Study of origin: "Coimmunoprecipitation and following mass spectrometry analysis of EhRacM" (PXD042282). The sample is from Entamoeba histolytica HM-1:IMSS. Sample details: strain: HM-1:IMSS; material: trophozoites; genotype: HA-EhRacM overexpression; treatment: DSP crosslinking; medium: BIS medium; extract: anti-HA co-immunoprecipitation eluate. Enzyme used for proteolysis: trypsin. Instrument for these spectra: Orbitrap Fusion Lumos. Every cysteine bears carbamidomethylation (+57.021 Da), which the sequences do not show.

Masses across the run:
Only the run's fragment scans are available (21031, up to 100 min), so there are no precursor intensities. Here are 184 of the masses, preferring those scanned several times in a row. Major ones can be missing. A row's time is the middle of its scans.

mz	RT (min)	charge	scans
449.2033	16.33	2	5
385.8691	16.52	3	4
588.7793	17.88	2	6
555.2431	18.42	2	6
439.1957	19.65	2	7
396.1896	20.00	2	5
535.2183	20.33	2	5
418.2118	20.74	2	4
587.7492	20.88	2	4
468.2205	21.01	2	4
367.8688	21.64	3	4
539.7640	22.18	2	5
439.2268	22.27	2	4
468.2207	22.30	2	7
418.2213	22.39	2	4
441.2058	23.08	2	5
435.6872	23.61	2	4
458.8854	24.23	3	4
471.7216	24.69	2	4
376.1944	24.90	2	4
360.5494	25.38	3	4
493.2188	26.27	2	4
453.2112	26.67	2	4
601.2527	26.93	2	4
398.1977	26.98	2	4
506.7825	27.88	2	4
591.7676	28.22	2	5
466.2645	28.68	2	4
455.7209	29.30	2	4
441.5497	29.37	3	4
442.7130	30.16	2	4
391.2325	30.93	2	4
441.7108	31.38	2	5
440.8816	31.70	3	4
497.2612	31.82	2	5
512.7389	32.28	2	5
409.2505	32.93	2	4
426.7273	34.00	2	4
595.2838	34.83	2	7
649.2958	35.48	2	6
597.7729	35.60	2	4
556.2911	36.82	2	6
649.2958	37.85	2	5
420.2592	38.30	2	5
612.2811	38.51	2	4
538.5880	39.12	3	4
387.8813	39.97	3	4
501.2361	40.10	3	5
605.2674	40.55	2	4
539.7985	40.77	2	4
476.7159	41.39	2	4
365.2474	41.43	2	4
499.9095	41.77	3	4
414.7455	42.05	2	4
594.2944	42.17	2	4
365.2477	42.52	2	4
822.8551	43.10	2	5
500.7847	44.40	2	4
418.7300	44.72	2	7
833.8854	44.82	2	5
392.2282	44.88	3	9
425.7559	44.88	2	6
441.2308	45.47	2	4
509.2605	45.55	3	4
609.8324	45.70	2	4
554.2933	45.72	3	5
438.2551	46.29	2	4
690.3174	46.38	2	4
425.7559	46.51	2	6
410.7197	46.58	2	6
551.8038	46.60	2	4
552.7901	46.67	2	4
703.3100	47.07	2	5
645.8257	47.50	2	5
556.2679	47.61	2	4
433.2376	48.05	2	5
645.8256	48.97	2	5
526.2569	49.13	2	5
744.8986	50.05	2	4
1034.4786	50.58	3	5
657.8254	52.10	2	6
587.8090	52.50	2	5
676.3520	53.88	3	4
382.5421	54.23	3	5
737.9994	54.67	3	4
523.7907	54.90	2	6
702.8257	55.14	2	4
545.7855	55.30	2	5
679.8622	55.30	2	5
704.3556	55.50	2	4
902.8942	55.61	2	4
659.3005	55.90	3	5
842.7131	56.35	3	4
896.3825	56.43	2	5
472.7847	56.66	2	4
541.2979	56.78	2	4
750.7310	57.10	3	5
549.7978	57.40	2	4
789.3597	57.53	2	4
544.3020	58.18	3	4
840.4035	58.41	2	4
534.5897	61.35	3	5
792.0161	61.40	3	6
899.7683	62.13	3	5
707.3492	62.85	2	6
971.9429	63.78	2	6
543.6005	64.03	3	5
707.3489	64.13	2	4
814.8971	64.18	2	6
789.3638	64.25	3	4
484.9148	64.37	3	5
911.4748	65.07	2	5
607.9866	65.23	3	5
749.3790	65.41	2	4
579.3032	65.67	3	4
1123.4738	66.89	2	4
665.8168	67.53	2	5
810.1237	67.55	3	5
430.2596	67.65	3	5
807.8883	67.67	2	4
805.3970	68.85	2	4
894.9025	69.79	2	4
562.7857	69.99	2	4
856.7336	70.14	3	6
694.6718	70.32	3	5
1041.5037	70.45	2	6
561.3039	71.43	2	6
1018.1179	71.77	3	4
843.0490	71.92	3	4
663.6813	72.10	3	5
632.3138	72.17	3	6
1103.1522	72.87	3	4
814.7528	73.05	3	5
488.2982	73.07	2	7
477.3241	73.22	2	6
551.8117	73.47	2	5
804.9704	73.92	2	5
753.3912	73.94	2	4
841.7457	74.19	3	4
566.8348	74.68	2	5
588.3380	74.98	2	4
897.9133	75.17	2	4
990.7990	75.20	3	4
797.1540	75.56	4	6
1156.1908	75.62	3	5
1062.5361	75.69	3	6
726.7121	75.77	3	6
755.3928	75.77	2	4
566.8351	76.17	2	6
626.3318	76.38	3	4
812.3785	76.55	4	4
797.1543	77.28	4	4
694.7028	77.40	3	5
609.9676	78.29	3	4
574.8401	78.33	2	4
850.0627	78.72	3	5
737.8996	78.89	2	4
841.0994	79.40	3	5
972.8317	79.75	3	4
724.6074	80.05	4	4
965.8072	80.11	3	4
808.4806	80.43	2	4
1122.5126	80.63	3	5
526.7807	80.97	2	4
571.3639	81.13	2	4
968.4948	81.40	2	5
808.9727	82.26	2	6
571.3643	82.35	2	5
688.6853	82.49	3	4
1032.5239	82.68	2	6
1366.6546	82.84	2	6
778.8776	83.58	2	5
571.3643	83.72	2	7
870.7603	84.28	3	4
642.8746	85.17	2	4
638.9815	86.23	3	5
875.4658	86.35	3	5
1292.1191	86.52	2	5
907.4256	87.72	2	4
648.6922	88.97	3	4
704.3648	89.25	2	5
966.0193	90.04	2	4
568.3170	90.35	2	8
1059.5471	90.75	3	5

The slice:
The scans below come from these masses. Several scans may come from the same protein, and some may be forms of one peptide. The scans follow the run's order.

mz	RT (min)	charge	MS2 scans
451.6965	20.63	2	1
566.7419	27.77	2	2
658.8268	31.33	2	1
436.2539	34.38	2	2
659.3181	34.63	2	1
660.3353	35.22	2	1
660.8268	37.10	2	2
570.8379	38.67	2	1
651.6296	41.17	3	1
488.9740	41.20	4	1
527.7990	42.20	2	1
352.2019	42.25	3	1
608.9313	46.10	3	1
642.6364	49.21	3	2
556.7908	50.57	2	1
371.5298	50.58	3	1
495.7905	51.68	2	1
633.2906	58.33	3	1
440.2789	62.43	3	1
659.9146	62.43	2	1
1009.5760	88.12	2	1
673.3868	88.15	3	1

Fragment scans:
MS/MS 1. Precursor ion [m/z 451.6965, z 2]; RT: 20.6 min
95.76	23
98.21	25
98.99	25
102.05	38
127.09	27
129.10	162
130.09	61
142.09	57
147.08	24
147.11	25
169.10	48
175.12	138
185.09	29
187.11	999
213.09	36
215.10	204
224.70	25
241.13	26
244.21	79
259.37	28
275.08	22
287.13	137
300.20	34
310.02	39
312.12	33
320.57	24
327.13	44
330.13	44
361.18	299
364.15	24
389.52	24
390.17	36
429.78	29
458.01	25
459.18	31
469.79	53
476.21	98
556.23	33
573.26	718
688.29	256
Proposed sequence: DVDPDGER - almost certain
Protein: Dynamin-like protein (EHI_052740, C4M3R5)
Identified fragments: 175.12 [y1], 361.18 [y3], 476.21 [y4], 573.26 [y5], 287.13 [y5++], 688.29 [y6], 215.10 [b2], 330.13 [b3], 459.18 [y4-NH3], 556.23 [y5-NH3], 312.12 [b3-H2O], 187.11 [a2], 185.09 [internal-DP-CO], 213.09 [internal-DP], 102.05 [immonium E]

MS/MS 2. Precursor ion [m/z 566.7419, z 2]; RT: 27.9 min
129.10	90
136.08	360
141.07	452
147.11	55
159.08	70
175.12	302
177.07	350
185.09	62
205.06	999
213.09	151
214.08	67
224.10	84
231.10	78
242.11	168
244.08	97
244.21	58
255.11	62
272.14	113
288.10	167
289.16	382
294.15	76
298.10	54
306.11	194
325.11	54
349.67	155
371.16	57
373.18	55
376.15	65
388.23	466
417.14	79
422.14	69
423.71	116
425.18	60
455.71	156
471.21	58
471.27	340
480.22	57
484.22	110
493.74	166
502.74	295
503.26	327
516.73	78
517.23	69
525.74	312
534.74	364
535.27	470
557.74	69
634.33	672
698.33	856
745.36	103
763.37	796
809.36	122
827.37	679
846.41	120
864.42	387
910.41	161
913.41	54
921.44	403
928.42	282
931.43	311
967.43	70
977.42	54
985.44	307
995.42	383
Proposed sequence: M(ox)GTEYM(ox)VNR - almost certain
Protein: Dynamin-like protein (EHI_052740, C4M3R5)
Identified fragments: 175.12 [y1], 289.16 [y2], 388.23 [y3], 535.27 [y4], 698.33 [y5], 349.67 [y5++], 827.37 [y6], 928.42 [y7], 985.44 [y8], 205.06 [b2], 306.11 [b3], 272.14 [y2-NH3], 471.27 [y4-CH4SO], 634.33 [y5-CH4SO], 763.37 [y6-CH4SO], 809.36 [y6-H2O], 864.42 [y7-CH4SO], 910.41 [y7-H2O], 455.71 [y7-H2O++], 921.44 [y8-CH4SO], 967.43 [y8-H2O], 484.22 [y8-H2O++], 141.07 [b2-CH4SO], 242.11 [b3-CH4SO], 288.10 [b3-H2O], 371.16 [b4-CH4SO], 417.14 [b4-H2O], 177.07 [a2], 534.74 [p-CH4SO++], 557.74 [p-H2O++], 159.08 [internal-GT], 213.09 [internal-TE-H2O], 231.10 [internal-TE], 136.08 [immonium Y]

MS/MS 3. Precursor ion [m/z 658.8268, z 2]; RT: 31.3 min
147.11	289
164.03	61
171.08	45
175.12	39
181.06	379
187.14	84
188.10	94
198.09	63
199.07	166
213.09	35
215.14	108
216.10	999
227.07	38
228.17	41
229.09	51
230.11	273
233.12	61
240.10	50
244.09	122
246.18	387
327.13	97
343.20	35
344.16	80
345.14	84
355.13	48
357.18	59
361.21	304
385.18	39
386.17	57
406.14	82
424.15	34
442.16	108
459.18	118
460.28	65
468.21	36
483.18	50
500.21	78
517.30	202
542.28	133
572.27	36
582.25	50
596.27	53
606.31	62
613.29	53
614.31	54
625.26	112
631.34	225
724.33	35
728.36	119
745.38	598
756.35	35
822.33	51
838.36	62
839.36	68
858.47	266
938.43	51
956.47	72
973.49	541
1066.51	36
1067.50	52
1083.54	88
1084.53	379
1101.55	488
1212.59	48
Proposed sequence: SQQDINNGVDVK - almost certain
Protein: Dynamin-like protein (EHI_052740, C4M3R5)
Identified fragments: 147.11 [y1], 246.18 [y2], 361.21 [y3], 460.28 [y4], 517.30 [y5], 631.34 [y6], 745.38 [y7], 858.47 [y8], 973.49 [y9], 1101.55 [y10], 216.10 [b2], 344.16 [b3], 459.18 [b4], 572.27 [b5], 228.17 [y2-H2O], 343.20 [y3-H2O], 614.31 [y6-NH3], 728.36 [y7-NH3], 956.47 [y9-NH3], 1083.54 [y10-H2O], 1084.53 [y10-NH3], 542.28 [y10-H2O++], 1212.59 [y11-NH3], 606.31 [y11-H2O++], 198.09 [b2-H2O], 199.07 [b2-NH3], 327.13 [b3-NH3], 442.16 [b4-NH3], 839.36 [b8-H2O], 938.43 [b9-H2O], 188.10 [a2], 229.09 [internal-NN], 244.09 [internal-QD], 357.18 [internal-QDI], 385.18 [internal-NNGV], 386.17 [internal-NGVD]

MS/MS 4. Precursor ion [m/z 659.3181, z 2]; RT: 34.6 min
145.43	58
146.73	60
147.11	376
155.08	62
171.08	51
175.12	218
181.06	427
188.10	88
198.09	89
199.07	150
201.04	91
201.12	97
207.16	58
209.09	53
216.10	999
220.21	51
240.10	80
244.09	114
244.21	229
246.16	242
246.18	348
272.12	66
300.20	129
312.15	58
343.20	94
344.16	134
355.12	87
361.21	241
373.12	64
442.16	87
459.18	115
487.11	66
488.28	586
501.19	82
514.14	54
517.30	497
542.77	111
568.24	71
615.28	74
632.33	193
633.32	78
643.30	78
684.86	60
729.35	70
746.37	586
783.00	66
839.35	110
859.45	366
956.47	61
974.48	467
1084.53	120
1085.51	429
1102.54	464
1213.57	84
Relative to scan 3, the neutral mass is about 0.98 Da heavier. Recurring here: scan 3's b2, b3, b4, y1, y2, y3 and y5. Shifted by that mass: that scan's y6 to 632.33, y7 to 746.37, y8 to 859.45, y9 to 974.48, y10 to 1102.54.
Proposed sequence: SQQDINN(deam)GVDVK - almost certain
Protein: Dynamin-like protein (EHI_052740, C4M3R5)
Identified fragments: 147.11 [y1], 246.18 [y2], 361.21 [y3], 517.30 [y5], 632.33 [y6], 746.37 [y7], 859.45 [y8], 974.48 [y9], 1102.54 [y10], 216.10 [b2], 344.16 [b3], 459.18 [b4], 343.20 [y3-H2O], 729.35 [y7-NH3], 956.47 [y9-H2O], 1084.53 [y10-H2O], 1085.51 [y10-NH3], 542.77 [y10-H2O++], 1213.57 [y11-NH3], 198.09 [b2-H2O], 199.07 [b2-NH3], 442.16 [b4-NH3], 188.10 [a2], 244.09 [internal-QD], 272.12 [internal-N(deam)GV]

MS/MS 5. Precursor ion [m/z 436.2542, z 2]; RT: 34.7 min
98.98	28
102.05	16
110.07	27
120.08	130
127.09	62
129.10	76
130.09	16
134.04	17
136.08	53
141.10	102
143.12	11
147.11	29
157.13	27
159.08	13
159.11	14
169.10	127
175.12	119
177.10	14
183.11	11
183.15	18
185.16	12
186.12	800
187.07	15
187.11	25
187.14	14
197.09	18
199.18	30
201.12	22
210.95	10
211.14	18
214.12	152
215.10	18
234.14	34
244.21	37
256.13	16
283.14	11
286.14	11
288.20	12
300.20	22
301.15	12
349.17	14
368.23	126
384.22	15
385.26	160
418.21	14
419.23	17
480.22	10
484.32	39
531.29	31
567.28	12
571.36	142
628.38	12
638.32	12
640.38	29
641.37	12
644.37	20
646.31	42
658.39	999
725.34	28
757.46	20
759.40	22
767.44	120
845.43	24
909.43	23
Proposed sequence: NVSSVPIR - almost certain
Protein: Dynamin-like protein (EHI_052740, C4M3R5)
Identified fragments: 175.12 [y1], 288.20 [y2], 385.26 [y3], 484.32 [y4], 571.36 [y5], 658.39 [y6], 757.46 [y7], 214.12 [b2], 301.15 [b3], 368.23 [y3-NH3], 640.38 [y6-H2O], 197.09 [b2-NH3], 283.14 [b3-H2O], 186.12 [a2], 159.11 [internal-VS-CO], 169.10 [internal-VS-H2O], 183.15 [internal-PI-CO], 187.11 [internal-VS], 211.14 [internal-PI]

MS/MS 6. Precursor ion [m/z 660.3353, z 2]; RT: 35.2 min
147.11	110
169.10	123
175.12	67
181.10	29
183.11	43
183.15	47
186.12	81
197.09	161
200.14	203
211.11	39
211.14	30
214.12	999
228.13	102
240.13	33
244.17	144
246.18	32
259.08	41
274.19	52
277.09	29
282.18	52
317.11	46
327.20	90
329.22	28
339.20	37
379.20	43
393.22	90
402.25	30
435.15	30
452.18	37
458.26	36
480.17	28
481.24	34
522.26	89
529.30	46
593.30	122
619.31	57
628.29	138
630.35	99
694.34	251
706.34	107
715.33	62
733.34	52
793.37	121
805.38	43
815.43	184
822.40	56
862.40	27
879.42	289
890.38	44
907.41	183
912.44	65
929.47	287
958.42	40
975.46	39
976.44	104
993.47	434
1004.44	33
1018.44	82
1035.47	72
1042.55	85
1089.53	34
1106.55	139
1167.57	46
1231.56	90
Proposed sequence: VNINGQTAEM(ox)VK - almost certain
Protein: Dynamin-like protein (EHI_052740, C4M3R5)
Identified fragments: 147.11 [y1], 246.18 [y2], 393.22 [y3], 522.26 [y4], 593.30 [y5], 694.34 [y6], 822.40 [y7], 879.42 [y8], 993.47 [y9], 1106.55 [y10], 214.12 [b2], 327.20 [b3], 329.22 [y3-CH4SO], 458.26 [y4-CH4SO], 529.30 [y5-CH4SO], 630.35 [y6-CH4SO], 805.38 [y7-NH3], 815.43 [y8-CH4SO], 862.40 [y8-NH3], 929.47 [y9-CH4SO], 975.46 [y9-H2O], 976.44 [y9-NH3], 1042.55 [y10-CH4SO], 1089.53 [y10-NH3], 197.09 [b2-NH3], 481.24 [b5-NH3], 186.12 [a2], 200.14 [internal-NI-CO], 228.13 [internal-NI], 259.08 [internal-EM(ox)-H2O], 277.09 [internal-EM(ox)]

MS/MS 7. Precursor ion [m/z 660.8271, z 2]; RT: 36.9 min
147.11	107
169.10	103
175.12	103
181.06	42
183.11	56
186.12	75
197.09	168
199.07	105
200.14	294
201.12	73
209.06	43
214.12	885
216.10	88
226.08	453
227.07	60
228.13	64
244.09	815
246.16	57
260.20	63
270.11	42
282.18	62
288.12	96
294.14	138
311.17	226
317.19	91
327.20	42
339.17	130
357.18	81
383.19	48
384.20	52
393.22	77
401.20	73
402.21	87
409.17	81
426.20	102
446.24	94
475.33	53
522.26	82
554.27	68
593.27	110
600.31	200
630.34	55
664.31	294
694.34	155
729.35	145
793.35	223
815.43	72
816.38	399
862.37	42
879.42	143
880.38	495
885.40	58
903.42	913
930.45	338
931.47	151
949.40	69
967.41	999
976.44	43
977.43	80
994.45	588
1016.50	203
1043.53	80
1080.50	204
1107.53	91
Against scan 6, the neutral mass is about 0.98 Da heavier. Shared peaks include scan 6's b2, b3, y1, y3, y4, y6 and y8. Moved by the same mass: that scan's y9 to 994.45, y10 to 1107.53.
Proposed sequence: VNIN(deam)GQTAEM(ox)VK - almost certain
Protein: Dynamin-like protein (EHI_052740, C4M3R5)
Identified fragments: 147.11 [y1], 393.22 [y3], 522.26 [y4], 694.34 [y6], 879.42 [y8], 994.45 [y9], 1107.53 [y10], 554.27 [y10++], 214.12 [b2], 327.20 [b3], 630.34 [y6-CH4SO], 339.17 [y6-NH3++], 815.43 [y8-CH4SO], 930.45 [y9-CH4SO], 976.44 [y9-H2O], 977.43 [y9-NH3], 1043.53 [y10-CH4SO], 197.09 [b2-NH3], 186.12 [a2]

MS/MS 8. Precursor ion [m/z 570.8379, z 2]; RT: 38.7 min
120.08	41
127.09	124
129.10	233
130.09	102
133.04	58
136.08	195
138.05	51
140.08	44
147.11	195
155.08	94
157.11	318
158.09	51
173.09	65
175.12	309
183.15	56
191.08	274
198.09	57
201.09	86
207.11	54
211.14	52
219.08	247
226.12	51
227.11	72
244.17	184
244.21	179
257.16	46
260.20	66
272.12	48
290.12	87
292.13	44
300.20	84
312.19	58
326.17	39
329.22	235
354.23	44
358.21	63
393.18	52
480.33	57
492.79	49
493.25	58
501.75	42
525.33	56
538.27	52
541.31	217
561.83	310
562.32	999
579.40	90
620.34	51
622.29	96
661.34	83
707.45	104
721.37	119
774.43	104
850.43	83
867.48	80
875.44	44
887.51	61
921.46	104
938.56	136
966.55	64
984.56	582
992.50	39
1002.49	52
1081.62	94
Proposed sequence: RPLIVQCVR - almost certain
Protein: Dynamin-like protein (EHI_052740, C4M3R5)
Identified fragments: 175.12 [y1], 661.34 [y5], 774.43 [y6], 887.51 [y7], 984.56 [y8], 492.79 [y8++], 480.33 [b4], 579.40 [b5], 707.45 [b6], 354.23 [b6++], 867.48 [b7], 966.55 [b8], 157.11 [y1-H2O], 158.09 [y1-NH3], 257.16 [y2-NH3], 938.56 [a8], 561.83 [p-H2O++], 562.32 [p-NH3++], 133.04 [immonium C(cam)]

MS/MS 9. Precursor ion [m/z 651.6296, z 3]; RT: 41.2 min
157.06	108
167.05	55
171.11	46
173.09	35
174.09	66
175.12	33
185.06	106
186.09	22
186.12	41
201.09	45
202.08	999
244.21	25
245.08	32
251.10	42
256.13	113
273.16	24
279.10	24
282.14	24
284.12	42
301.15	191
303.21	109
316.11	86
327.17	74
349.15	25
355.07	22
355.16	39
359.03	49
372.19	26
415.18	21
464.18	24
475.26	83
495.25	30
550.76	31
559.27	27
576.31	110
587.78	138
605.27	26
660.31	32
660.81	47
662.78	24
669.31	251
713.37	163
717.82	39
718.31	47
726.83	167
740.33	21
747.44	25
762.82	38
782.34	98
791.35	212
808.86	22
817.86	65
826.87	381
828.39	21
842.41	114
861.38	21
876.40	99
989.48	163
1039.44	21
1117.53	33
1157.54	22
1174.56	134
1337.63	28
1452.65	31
Proposed sequence: SNVAEDYGQFEHTGDRK - almost certain
Protein: Dynamin-like protein (EHI_052740, C4M3R5)
Identified fragments: 303.21 [y2], 475.26 [y4], 576.31 [y5], 713.37 [y6], 842.41 [y7], 989.48 [y8], 495.25 [y8++], 1117.53 [y9], 559.27 [y9++], 1174.56 [y10], 587.78 [y10++], 1337.63 [y11], 669.31 [y11++], 1452.65 [y12], 726.83 [y12++], 791.35 [y13++], 826.87 [y14++], 876.40 [y15++], 202.08 [b2], 301.15 [b3], 372.19 [b4], 550.76 [y9-NH3++], 660.31 [y11-H2O++], 660.81 [y11-NH3++], 717.82 [y12-H2O++], 718.31 [y12-NH3++], 782.34 [y13-H2O++], 817.86 [y14-H2O++], 185.06 [b2-NH3], 284.12 [b3-NH3], 355.16 [b4-NH3], 174.09 [a2], 273.16 [a3], 171.11 [internal-VA], 173.09 [internal-AE-CO], 186.09 [internal-GQ], 201.09 [internal-AE], 245.08 [internal-ED], 251.10 [internal-DY-CO], 279.10 [internal-DY], 316.11 [internal-AED], 349.15 [internal-YGQ], 415.18 [internal-VAED], 464.18 [internal-DYGQ]

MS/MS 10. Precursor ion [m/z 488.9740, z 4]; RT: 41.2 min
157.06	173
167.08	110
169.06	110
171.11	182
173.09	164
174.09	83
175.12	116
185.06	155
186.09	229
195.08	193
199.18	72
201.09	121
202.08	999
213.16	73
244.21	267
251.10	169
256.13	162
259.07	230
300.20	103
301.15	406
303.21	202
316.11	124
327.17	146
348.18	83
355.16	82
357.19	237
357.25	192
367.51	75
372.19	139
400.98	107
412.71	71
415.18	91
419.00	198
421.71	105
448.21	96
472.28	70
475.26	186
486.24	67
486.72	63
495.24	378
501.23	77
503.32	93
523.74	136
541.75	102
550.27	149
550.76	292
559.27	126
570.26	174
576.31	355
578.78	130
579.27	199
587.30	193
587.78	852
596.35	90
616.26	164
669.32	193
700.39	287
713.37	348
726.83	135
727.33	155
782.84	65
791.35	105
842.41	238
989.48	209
Same neutral mass as scan 9, at another charge and at about the same time. Shared peaks include scan 9's y7, y8, y8++, y9++, y10++, y11++, y12++ and y13++.
Proposed sequence: SNVAEDYGQFEHTGDRK - almost certain
Protein: Dynamin-like protein (EHI_052740, C4M3R5)
Identified fragments: 303.21 [y2], 475.26 [y4], 576.31 [y5], 713.37 [y6], 357.19 [y6++], 842.41 [y7], 421.71 [y7++], 989.48 [y8], 495.24 [y8++], 559.27 [y9++], 587.78 [y10++], 669.32 [y11++], 726.83 [y12++], 791.35 [y13++], 202.08 [b2], 301.15 [b3], 372.19 [b4], 501.23 [b5], 616.26 [b6], 348.18 [y6-H2O++], 412.71 [y7-H2O++], 486.24 [y8-H2O++], 550.27 [y9-H2O++], 550.76 [y9-NH3++], 578.78 [y10-H2O++], 579.27 [y10-NH3++], 782.84 [y13-NH3++], 185.06 [b2-NH3], 355.16 [b4-NH3], 174.09 [a2], 171.11 [internal-VA], 173.09 [internal-AE-CO], 186.09 [internal-GQ], 201.09 [internal-AE], 316.11 [internal-AED], 415.18 [internal-VAED], 727.33 [y12++ isotope]

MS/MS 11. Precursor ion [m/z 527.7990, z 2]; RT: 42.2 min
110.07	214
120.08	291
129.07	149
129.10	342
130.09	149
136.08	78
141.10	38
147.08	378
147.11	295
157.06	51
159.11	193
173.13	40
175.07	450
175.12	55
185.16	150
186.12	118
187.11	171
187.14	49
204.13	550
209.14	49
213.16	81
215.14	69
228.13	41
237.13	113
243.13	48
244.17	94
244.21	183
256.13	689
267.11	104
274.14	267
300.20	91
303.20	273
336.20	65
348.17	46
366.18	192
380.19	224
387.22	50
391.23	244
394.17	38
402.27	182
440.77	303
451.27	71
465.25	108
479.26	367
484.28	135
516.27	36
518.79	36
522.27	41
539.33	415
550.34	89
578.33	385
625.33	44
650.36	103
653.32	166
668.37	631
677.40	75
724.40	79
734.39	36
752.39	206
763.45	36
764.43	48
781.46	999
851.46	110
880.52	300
Proposed sequence: SSVLEHVVGK - almost certain
Protein: Dynamin-like protein (EHI_052740, C4M3R5)
Identified fragments: 147.11 [y1], 204.13 [y2], 303.20 [y3], 402.27 [y4], 539.33 [y5], 668.37 [y6], 781.46 [y7], 391.23 [y7++], 880.52 [y8], 440.77 [y8++], 484.28 [y9++], 175.07 [b2], 274.14 [b3], 387.22 [b4], 516.27 [b5], 653.32 [b6], 752.39 [b7], 851.46 [b8], 129.10 [y1-H2O], 130.09 [y1-NH3], 186.12 [y2-H2O], 187.11 [y2-NH3], 650.36 [y6-H2O], 763.45 [y7-H2O], 764.43 [y7-NH3], 157.06 [b2-H2O], 256.13 [b3-H2O], 734.39 [b7-H2O], 147.08 [a2], 625.33 [a6], 724.40 [a7], 518.79 [p-H2O++], 185.16 [internal-VL-CO], 209.14 [internal-HV-CO], 213.16 [internal-VL], 215.14 [internal-LE-CO], 237.13 [internal-HV], 243.13 [internal-LE], 267.11 [internal-EH], 336.20 [internal-HVV], 348.17 [internal-EHV-H2O], 366.18 [internal-EHV], 380.19 [internal-LEH], 465.25 [internal-EHVV], 479.26 [internal-VLEH], 110.07 [immonium H]

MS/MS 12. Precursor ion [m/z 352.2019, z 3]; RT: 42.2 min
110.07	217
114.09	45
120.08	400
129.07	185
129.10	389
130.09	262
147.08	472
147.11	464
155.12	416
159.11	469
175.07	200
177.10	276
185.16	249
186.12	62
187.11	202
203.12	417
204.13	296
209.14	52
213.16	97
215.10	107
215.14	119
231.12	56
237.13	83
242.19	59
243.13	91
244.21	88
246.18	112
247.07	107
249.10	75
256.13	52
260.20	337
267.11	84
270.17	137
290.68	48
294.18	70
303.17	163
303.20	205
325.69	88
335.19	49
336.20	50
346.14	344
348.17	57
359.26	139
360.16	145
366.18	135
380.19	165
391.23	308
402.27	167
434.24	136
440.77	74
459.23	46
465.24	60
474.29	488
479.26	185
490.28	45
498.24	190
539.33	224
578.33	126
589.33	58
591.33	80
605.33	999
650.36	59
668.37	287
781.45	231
The same neutral mass as scan 11, at another charge and at about the same time. Recurring here: scan 11's y2, y3, y4, y5, y6, y7, y7++ and y8++.
Proposed sequence: SSVLEHVVGK - almost certain
Protein: Dynamin-like protein (EHI_052740, C4M3R5)
Identified fragments: 147.11 [y1], 204.13 [y2], 303.20 [y3], 402.27 [y4], 539.33 [y5], 270.17 [y5++], 668.37 [y6], 781.45 [y7], 391.23 [y7++], 440.77 [y8++], 294.18 [y8+++], 175.07 [b2], 129.10 [y1-H2O], 130.09 [y1-NH3], 186.12 [y2-H2O], 187.11 [y2-NH3], 650.36 [y6-H2O], 325.69 [y6-H2O++], 256.13 [b3-H2O], 147.08 [a2], 336.20 [internal-HVV], 348.17 [internal-EHV-H2O], 366.18 [internal-EHV], 380.19 [internal-LEH], 465.24 [internal-EHVV], 479.26 [internal-VLEH], 110.07 [immonium H]

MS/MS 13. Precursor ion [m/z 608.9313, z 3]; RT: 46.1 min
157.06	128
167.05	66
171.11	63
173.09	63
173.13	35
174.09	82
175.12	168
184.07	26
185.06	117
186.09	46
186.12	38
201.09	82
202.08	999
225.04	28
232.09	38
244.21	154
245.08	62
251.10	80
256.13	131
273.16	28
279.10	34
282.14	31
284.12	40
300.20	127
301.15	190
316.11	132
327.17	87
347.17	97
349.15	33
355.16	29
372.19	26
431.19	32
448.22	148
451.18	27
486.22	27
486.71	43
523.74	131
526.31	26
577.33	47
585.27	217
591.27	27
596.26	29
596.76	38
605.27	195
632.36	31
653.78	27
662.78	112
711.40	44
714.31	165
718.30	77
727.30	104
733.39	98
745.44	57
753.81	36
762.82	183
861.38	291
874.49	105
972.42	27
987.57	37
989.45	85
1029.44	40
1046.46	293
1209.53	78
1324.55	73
Relative to scan 10, the neutral mass is about 128.09 Da lighter. The peaks in common include that scan's b2, b3 and b4. Shifted by that mass: that scan's y2 to 175.12 (y1 here), y4 to 347.17 (y3 here), y5 to 448.22 (y4 here), y6 to 585.27 (y5 here), y7 to 714.31 (y6 here).
Proposed sequence: SNVAEDYGQFEHTGDR - almost certain
Protein: Dynamin-like protein (EHI_052740, C4M3R5)
Identified fragments: 175.12 [y1], 347.17 [y3], 174.09 [y3++], 448.22 [y4], 585.27 [y5], 714.31 [y6], 861.38 [y7], 431.19 [y7++], 989.45 [y8], 1046.46 [y9], 523.74 [y9++], 1209.53 [y10], 605.27 [y10++], 1324.55 [y11], 662.78 [y11++], 727.30 [y12++], 762.82 [y13++], 202.08 [b2], 301.15 [b3], 372.19 [b4], 349.15 [y6-NH3++], 972.42 [y8-NH3], 486.22 [y8-H2O++], 486.71 [y8-NH3++], 1029.44 [y9-NH3], 596.26 [y10-H2O++], 596.76 [y10-NH3++], 653.78 [y11-H2O++], 718.30 [y12-H2O++], 753.81 [y13-H2O++], 184.07 [b2-H2O], 185.06 [b2-NH3], 284.12 [b3-NH3], 355.16 [b4-NH3], 273.16 [a3], 171.11 [internal-VA], 173.09 [internal-AE-CO], 186.09 [internal-GQ], 201.09 [internal-AE], 245.08 [internal-ED], 251.10 [internal-DY-CO], 279.10 [internal-DY], 316.11 [internal-AED]
Looks chimeric with: SGSLELDELKK, charge 2, m/z 609.83; its peaks: 232.09 [b3], 632.36 [y5], 745.44 [y6], 874.49 [y7], 987.57 [y8]

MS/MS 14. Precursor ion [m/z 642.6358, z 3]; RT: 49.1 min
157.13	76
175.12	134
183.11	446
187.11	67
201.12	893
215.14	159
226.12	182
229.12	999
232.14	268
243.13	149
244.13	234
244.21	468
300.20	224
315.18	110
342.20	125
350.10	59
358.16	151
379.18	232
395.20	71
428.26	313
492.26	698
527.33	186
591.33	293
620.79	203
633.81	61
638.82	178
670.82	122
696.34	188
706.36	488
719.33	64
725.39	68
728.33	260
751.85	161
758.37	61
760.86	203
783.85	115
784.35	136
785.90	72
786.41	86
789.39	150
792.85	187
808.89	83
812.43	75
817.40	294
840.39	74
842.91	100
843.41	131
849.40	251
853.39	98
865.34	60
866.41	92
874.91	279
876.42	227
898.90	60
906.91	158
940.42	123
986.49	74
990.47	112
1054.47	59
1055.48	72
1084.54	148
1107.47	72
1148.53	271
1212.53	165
Proposed sequence: LDLEDKGTNSM(ox)DVLM(ox)GR - almost certain
Protein: Dynamin-like protein (EHI_052740, C4M3R5)
Identified fragments: 175.12 [y1], 232.14 [y2], 379.18 [y3], 492.26 [y4], 591.33 [y5], 706.36 [y6], 853.39 [y7], 940.42 [y8], 1054.47 [y9], 1212.53 [y11], 670.82 [y12++], 728.33 [y13++], 792.85 [y14++], 849.40 [y15++], 906.91 [y16++], 229.12 [b2], 342.20 [b3], 986.49 [b9], 315.18 [y3-CH4SO], 428.26 [y4-CH4SO], 527.33 [y5-CH4SO], 789.39 [y7-CH4SO], 876.42 [y8-CH4SO], 990.47 [y9-CH4SO], 1148.53 [y11-CH4SO], 638.82 [y12-CH4SO++], 696.34 [y13-CH4SO++], 719.33 [y13-H2O++], 760.86 [y14-CH4SO++], 783.85 [y14-H2O++], 817.40 [y15-CH4SO++], 840.39 [y15-H2O++], 874.91 [y16-CH4SO++], 201.12 [a2], 215.14 [internal-LE-CO], 243.13 [internal-LE], 244.13 [internal-DK], 350.10 [internal-SM(ox)D], 358.16 [internal-DLE], 784.35 [y14-H2O++ isotope]

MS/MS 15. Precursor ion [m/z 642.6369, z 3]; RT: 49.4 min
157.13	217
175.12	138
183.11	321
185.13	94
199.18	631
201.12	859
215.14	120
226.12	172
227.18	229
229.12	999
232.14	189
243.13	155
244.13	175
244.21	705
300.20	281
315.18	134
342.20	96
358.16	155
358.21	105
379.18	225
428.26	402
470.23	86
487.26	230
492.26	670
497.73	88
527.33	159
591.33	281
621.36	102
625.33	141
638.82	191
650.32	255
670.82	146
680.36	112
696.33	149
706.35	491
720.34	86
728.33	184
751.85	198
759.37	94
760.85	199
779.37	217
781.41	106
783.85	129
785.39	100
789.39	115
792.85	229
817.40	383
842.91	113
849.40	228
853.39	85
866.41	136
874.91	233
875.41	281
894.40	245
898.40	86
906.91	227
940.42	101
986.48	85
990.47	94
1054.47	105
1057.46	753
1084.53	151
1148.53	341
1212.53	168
The same precursor as scan 14 and at about the same time. Shared peaks include that scan's y8, y9, y11, y12++, y13++, y14++, y15++ and y16++.
Proposed sequence: LDLEDKGTNSM(ox)DVLM(ox)GR - almost certain
Protein: Dynamin-like protein (EHI_052740, C4M3R5)
Identified fragments: 175.12 [y1], 232.14 [y2], 379.18 [y3], 492.26 [y4], 591.33 [y5], 706.35 [y6], 853.39 [y7], 940.42 [y8], 1054.47 [y9], 1212.53 [y11], 670.82 [y12++], 728.33 [y13++], 792.85 [y14++], 849.40 [y15++], 906.91 [y16++], 229.12 [b2], 342.20 [b3], 986.48 [b9], 315.18 [y3-CH4SO], 428.26 [y4-CH4SO], 527.33 [y5-CH4SO], 789.39 [y7-CH4SO], 990.47 [y9-CH4SO], 1148.53 [y11-CH4SO], 638.82 [y12-CH4SO++], 696.33 [y13-CH4SO++], 760.85 [y14-CH4SO++], 783.85 [y14-H2O++], 817.40 [y15-CH4SO++], 874.91 [y16-CH4SO++], 898.40 [y16-NH3++], 201.12 [a2], 358.16 [internal-DLE], 875.41 [y16-CH4SO++ isotope]

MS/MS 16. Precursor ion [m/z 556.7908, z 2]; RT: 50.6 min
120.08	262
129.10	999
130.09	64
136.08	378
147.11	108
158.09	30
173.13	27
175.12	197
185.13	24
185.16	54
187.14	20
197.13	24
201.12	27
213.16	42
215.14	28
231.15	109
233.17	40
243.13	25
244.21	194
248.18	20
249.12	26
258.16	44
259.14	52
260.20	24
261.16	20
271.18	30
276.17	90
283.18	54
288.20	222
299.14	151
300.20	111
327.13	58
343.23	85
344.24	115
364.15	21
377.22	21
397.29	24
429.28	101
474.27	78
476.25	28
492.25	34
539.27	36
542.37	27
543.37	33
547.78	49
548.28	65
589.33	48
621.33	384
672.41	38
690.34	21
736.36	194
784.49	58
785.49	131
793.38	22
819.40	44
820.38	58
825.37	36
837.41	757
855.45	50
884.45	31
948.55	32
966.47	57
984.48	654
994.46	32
Proposed sequence: KFTDFGEIR - almost certain
Protein: Dynamin-like protein (EHI_052740, C4M3R5)
Identified fragments: 175.12 [y1], 288.20 [y2], 474.27 [y4], 621.33 [y5], 736.36 [y6], 837.41 [y7], 984.48 [y8], 276.17 [b2], 377.22 [b3], 492.25 [b4], 825.37 [b7], 158.09 [y1-NH3], 271.18 [y2-NH3], 819.40 [y7-H2O], 820.38 [y7-NH3], 966.47 [y8-H2O], 258.16 [b2-H2O], 259.14 [b2-NH3], 248.18 [a2], 547.78 [p-H2O++], 548.28 [p-NH3++], 215.14 [internal-EI-CO], 243.13 [internal-EI], 249.12 [internal-FT], 364.15 [internal-FTD], 120.08 [immonium F]

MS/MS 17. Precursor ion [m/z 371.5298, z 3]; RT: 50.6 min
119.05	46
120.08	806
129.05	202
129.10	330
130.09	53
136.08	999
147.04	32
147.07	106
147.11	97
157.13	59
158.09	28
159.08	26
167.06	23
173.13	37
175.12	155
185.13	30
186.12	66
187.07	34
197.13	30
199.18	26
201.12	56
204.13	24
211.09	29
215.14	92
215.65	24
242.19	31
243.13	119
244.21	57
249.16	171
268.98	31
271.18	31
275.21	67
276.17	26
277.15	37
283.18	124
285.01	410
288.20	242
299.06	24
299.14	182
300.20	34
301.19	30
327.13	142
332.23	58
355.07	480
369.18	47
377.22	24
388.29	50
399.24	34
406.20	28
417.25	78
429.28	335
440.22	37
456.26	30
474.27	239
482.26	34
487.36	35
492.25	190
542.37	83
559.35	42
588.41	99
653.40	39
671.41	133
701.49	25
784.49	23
The same neutral mass as scan 16, in a different charge state and at about the same time. The peaks in common include that scan's b2, b3, b4, y1, y2 and y4.
Proposed sequence: KFTDFGEIR - almost certain
Protein: Dynamin-like protein (EHI_052740, C4M3R5)
Identified fragments: 175.12 [y1], 288.20 [y2], 417.25 [y3], 474.27 [y4], 276.17 [b2], 377.22 [b3], 492.25 [b4], 158.09 [y1-NH3], 271.18 [y2-NH3], 399.24 [y3-H2O], 456.26 [y4-H2O], 120.08 [immonium F]
Looks chimeric with: YYIELPGKK, charge 3, m/z 370.88; its peaks: 147.11 [y1], 275.21 [y2], 327.13 [b2], 332.23 [y3], 429.28 [y4], 440.22 [b3], 542.37 [y5], 671.41 [y6], 784.49 [y7]

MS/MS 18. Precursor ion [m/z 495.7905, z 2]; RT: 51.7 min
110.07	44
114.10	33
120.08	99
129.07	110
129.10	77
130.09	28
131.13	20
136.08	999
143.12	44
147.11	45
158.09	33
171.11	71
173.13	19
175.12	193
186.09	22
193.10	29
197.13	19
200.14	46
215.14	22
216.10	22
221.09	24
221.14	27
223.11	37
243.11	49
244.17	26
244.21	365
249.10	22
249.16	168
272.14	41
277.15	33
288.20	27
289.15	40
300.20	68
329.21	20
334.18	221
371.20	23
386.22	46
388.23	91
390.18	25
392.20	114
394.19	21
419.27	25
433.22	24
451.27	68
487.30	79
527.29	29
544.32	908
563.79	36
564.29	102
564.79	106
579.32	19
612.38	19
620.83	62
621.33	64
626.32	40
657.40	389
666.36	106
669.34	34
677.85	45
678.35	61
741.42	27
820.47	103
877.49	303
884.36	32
Proposed sequence: LGYIGVVNR - almost certain
Protein: Dynamin-like protein (EHI_052740, C4M3R5)
Identified fragments: 175.12 [y1], 388.23 [y3], 487.30 [y4], 544.32 [y5], 657.40 [y6], 329.21 [y6++], 820.47 [y7], 877.49 [y8], 171.11 [b2], 334.18 [b3], 158.09 [y1-NH3], 272.14 [y2-NH3], 371.20 [y3-NH3], 527.29 [y5-NH3], 143.12 [a2], 193.10 [internal-GY-CO], 221.09 [internal-GY], 249.16 [internal-YI-CO], 277.15 [internal-YI], 136.08 [immonium Y]

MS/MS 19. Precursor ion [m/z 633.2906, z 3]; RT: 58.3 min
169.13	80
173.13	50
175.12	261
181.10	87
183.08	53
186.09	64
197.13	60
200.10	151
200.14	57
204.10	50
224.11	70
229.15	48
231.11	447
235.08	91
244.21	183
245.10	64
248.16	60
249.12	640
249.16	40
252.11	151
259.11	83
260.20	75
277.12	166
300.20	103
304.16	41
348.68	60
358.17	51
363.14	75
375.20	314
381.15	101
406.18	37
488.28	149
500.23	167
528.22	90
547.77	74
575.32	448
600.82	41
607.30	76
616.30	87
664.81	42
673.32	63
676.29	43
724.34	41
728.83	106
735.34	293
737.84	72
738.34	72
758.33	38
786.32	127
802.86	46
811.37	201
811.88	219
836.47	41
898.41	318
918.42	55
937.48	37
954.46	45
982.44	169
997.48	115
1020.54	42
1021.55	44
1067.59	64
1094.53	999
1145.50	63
Proposed sequence: EFFENHPVYCSIAER - almost certain
Protein: Dynamin-like protein (EHI_052740, C4M3R5)
Identified fragments: 175.12 [y1], 304.16 [y2], 375.20 [y3], 488.28 [y4], 575.32 [y5], 735.34 [y6], 898.41 [y7], 997.48 [y8], 1094.53 [y9], 547.77 [y9++], 616.30 [y10++], 673.32 [y11++], 737.84 [y12++], 811.37 [y13++], 277.12 [b2], 358.17 [y3-NH3], 607.30 [y10-H2O++], 664.81 [y11-NH3++], 728.83 [y12-H2O++], 802.86 [y13-NH3++], 259.11 [b2-H2O], 406.18 [b3-H2O], 786.32 [b6-H2O], 982.44 [b8-H2O], 1145.50 [b9-H2O], 249.12 [a2], 169.13 [internal-PV-CO], 197.13 [internal-PV], 224.11 [internal-NH-CO], 252.11 [internal-NH], 363.14 [internal-ENH-H2O], 381.15 [internal-ENH], 528.22 [internal-FENH], 738.34 [y12++ isotope], 811.88 [y13++ isotope]

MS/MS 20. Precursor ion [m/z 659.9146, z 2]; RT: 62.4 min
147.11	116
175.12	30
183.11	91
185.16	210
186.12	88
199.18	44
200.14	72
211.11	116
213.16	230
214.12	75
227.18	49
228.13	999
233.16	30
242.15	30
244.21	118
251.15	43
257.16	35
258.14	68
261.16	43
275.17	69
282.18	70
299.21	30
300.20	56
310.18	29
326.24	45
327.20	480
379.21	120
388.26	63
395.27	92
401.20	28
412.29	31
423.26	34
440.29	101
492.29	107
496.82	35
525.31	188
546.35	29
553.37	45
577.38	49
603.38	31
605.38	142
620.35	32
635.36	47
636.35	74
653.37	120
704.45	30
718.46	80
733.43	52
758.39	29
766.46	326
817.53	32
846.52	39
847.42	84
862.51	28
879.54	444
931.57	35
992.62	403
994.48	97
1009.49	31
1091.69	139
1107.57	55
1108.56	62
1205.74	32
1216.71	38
Proposed sequence: LNVLLLQHIQK - almost certain
Protein: Dynamin-like protein (EHI_052740, C4M3R5)
Identified fragments: 147.11 [y1], 275.17 [y2], 388.26 [y3], 525.31 [y4], 653.37 [y5], 766.46 [y6], 879.54 [y7], 992.62 [y8], 496.82 [y8++], 1091.69 [y9], 546.35 [y9++], 1205.74 [y10], 603.38 [y10++], 228.13 [b2], 327.20 [b3], 440.29 [b4], 553.37 [b5], 931.57 [b8], 257.16 [y2-H2O], 258.14 [y2-NH3], 636.35 [y5-NH3], 862.51 [y7-NH3], 211.11 [b2-NH3], 310.18 [b3-NH3], 423.26 [b4-NH3], 200.14 [a2], 299.21 [a3], 412.29 [a4], 186.12 [internal-NV-CO], 199.18 [internal-LL-CO], 214.12 [internal-NV], 227.18 [internal-LL], 242.15 [internal-LQ], 251.15 [internal-HI], 379.21 [internal-LQH], 492.29 [internal-LLQH]
Looks chimeric with: VLIFTEENINK, charge 2, m/z 660.36; its peaks: 213.16 [b2], 261.16 [y2], 326.24 [b3], 847.42 [y7], 994.48 [y8], 1107.57 [y9]

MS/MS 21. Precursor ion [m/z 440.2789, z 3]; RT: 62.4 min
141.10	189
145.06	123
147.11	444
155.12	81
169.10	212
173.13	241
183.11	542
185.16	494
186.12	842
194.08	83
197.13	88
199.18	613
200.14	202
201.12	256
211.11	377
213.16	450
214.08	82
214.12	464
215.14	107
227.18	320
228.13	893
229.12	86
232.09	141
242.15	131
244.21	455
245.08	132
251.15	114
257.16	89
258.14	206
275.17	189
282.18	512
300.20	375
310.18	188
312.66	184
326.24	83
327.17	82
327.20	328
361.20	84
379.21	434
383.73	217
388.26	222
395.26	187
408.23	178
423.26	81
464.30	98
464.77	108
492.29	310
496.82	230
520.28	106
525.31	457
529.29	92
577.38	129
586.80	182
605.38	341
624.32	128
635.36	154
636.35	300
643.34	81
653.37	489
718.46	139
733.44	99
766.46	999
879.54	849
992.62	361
The same neutral mass as scan 20, in a different charge state and at about the same time. The peaks in common include scan 20's y2, y3, y4, y5, y6, y7, y8 and y8++.
Proposed sequence: LNVLLLQHIQK - almost certain
Protein: Dynamin-like protein (EHI_052740, C4M3R5)
Identified fragments: 147.11 [y1], 275.17 [y2], 388.26 [y3], 525.31 [y4], 653.37 [y5], 766.46 [y6], 383.73 [y6++], 879.54 [y7], 992.62 [y8], 496.82 [y8++], 228.13 [b2], 327.20 [b3], 257.16 [y2-H2O], 258.14 [y2-NH3], 636.35 [y5-NH3], 211.11 [b2-NH3], 310.18 [b3-NH3], 423.26 [b4-NH3], 200.14 [a2], 185.16 [internal-VL-CO], 186.12 [internal-NV-CO], 199.18 [internal-LL-CO], 213.16 [internal-VL], 214.12 [internal-NV], 227.18 [internal-LL], 242.15 [internal-LQ], 251.15 [internal-HI], 326.24 [internal-VLL], 379.21 [internal-LQH], 492.29 [internal-LLQH]

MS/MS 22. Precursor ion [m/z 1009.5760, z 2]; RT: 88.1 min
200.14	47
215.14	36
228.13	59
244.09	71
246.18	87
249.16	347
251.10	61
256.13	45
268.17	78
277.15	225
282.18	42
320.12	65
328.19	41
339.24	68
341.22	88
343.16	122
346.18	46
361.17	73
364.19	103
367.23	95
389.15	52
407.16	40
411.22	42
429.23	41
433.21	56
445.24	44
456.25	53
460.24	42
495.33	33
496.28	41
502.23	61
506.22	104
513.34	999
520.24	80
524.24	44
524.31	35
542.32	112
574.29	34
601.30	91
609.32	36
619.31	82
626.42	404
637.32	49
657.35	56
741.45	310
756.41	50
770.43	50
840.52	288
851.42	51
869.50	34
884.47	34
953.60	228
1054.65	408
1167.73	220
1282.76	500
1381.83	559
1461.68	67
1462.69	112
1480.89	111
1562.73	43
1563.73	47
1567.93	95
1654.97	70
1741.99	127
Proposed sequence: IYSSSVVDLTLVDLPGLVK - almost certain
Protein: Dynamin-like protein (EHI_052740, C4M3R5)
Identified fragments: 246.18 [y2], 513.34 [y5], 626.42 [y6], 741.45 [y7], 840.52 [y8], 953.60 [y9], 1054.65 [y10], 1167.73 [y11], 1282.76 [y12], 1381.83 [y13], 1480.89 [y14], 1567.93 [y15], 1654.97 [y16], 1741.99 [y17], 277.15 [b2], 364.19 [b3], 637.32 [b6], 851.42 [b8], 346.18 [b3-H2O], 433.21 [b4-H2O], 520.24 [b5-H2O], 619.31 [b6-H2O], 249.16 [a2], 609.32 [a6], 215.14 [internal-LT], 251.10 [internal-YS], 268.17 [internal-LPG], 328.19 [internal-VDL], 361.17 [internal-SSSV], 367.23 [internal-PGLV], 429.23 [internal-VDLT]

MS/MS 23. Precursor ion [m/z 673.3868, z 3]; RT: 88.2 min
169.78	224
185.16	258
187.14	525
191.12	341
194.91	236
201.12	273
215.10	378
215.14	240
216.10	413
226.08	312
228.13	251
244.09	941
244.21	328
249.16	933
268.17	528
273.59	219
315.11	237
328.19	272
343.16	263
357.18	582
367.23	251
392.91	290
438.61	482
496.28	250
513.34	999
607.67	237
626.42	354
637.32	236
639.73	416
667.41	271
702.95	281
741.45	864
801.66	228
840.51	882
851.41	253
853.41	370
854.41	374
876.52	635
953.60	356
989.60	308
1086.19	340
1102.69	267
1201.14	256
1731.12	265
The same neutral mass as scan 22, at another charge and at about the same time. The peaks in common include that scan's b6, b8, y5, y6, y7, y8 and y9.
Proposed sequence: IYSSSVVDLTLVDLPGLVK - highly likely
Protein: Dynamin-like protein (EHI_052740, C4M3R5)
Identified fragments: 513.34 [y5], 626.42 [y6], 741.45 [y7], 840.51 [y8], 953.60 [y9], 637.32 [b6], 851.41 [b8], 249.16 [a2], 268.17 [internal-LPG], 328.19 [internal-VDL], 367.23 [internal-PGLV]

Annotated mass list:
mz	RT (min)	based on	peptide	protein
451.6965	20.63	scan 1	DVDPDGER	Dynamin-like protein (C4M3R5)
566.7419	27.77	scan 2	M(ox)GTEYM(ox)VNR	Dynamin-like protein (C4M3R5)
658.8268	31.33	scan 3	SQQDINNGVDVK	Dynamin-like protein (C4M3R5)
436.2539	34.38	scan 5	NVSSVPIR	Dynamin-like protein (C4M3R5)
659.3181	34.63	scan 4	SQQDINN(deam)GVDVK	Dynamin-like protein (C4M3R5)
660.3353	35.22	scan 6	VNINGQTAEM(ox)VK	Dynamin-like protein (C4M3R5)
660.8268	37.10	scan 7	VNIN(deam)GQTAEM(ox)VK	Dynamin-like protein (C4M3R5)
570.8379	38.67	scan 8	RPLIVQCVR	Dynamin-like protein (C4M3R5)
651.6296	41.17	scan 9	SNVAEDYGQFEHTGDRK	Dynamin-like protein (C4M3R5)
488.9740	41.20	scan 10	SNVAEDYGQFEHTGDRK	Dynamin-like protein (C4M3R5)
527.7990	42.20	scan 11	SSVLEHVVGK	Dynamin-like protein (C4M3R5)
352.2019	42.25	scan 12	SSVLEHVVGK	Dynamin-like protein (C4M3R5)
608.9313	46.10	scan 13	SNVAEDYGQFEHTGDR	Dynamin-like protein (C4M3R5)
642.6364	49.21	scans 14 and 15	LDLEDKGTNSM(ox)DVLM(ox)GR	Dynamin-like protein (C4M3R5)
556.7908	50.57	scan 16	KFTDFGEIR	Dynamin-like protein (C4M3R5)
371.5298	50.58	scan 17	KFTDFGEIR	Dynamin-like protein (C4M3R5)
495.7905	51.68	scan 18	LGYIGVVNR	Dynamin-like protein (C4M3R5)
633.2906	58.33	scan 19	EFFENHPVYCSIAER	Dynamin-like protein (C4M3R5)
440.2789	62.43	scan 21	LNVLLLQHIQK	Dynamin-like protein (C4M3R5)
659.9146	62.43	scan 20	LNVLLLQHIQK	Dynamin-like protein (C4M3R5)
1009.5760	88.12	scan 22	IYSSSVVDLTLVDLPGLVK	Dynamin-like protein (C4M3R5)
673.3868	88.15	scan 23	IYSSSVVDLTLVDLPGLVK	Dynamin-like protein (C4M3R5)

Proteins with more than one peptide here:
- Scans 1, 2, 3, 4, 5, 6, 7, 8, 9, 10, 11, 12, 13, 14, 15, 16, 17, 18, 19, 20, 21, 22 and 23: 15 peptides of Dynamin-like protein (EHI_052740, C4M3R5). These scans cover residues 40-49, 62-95, 110-117, 120-150, 188-195, 203-219, 225-245 and 253-287 of its 663 residues.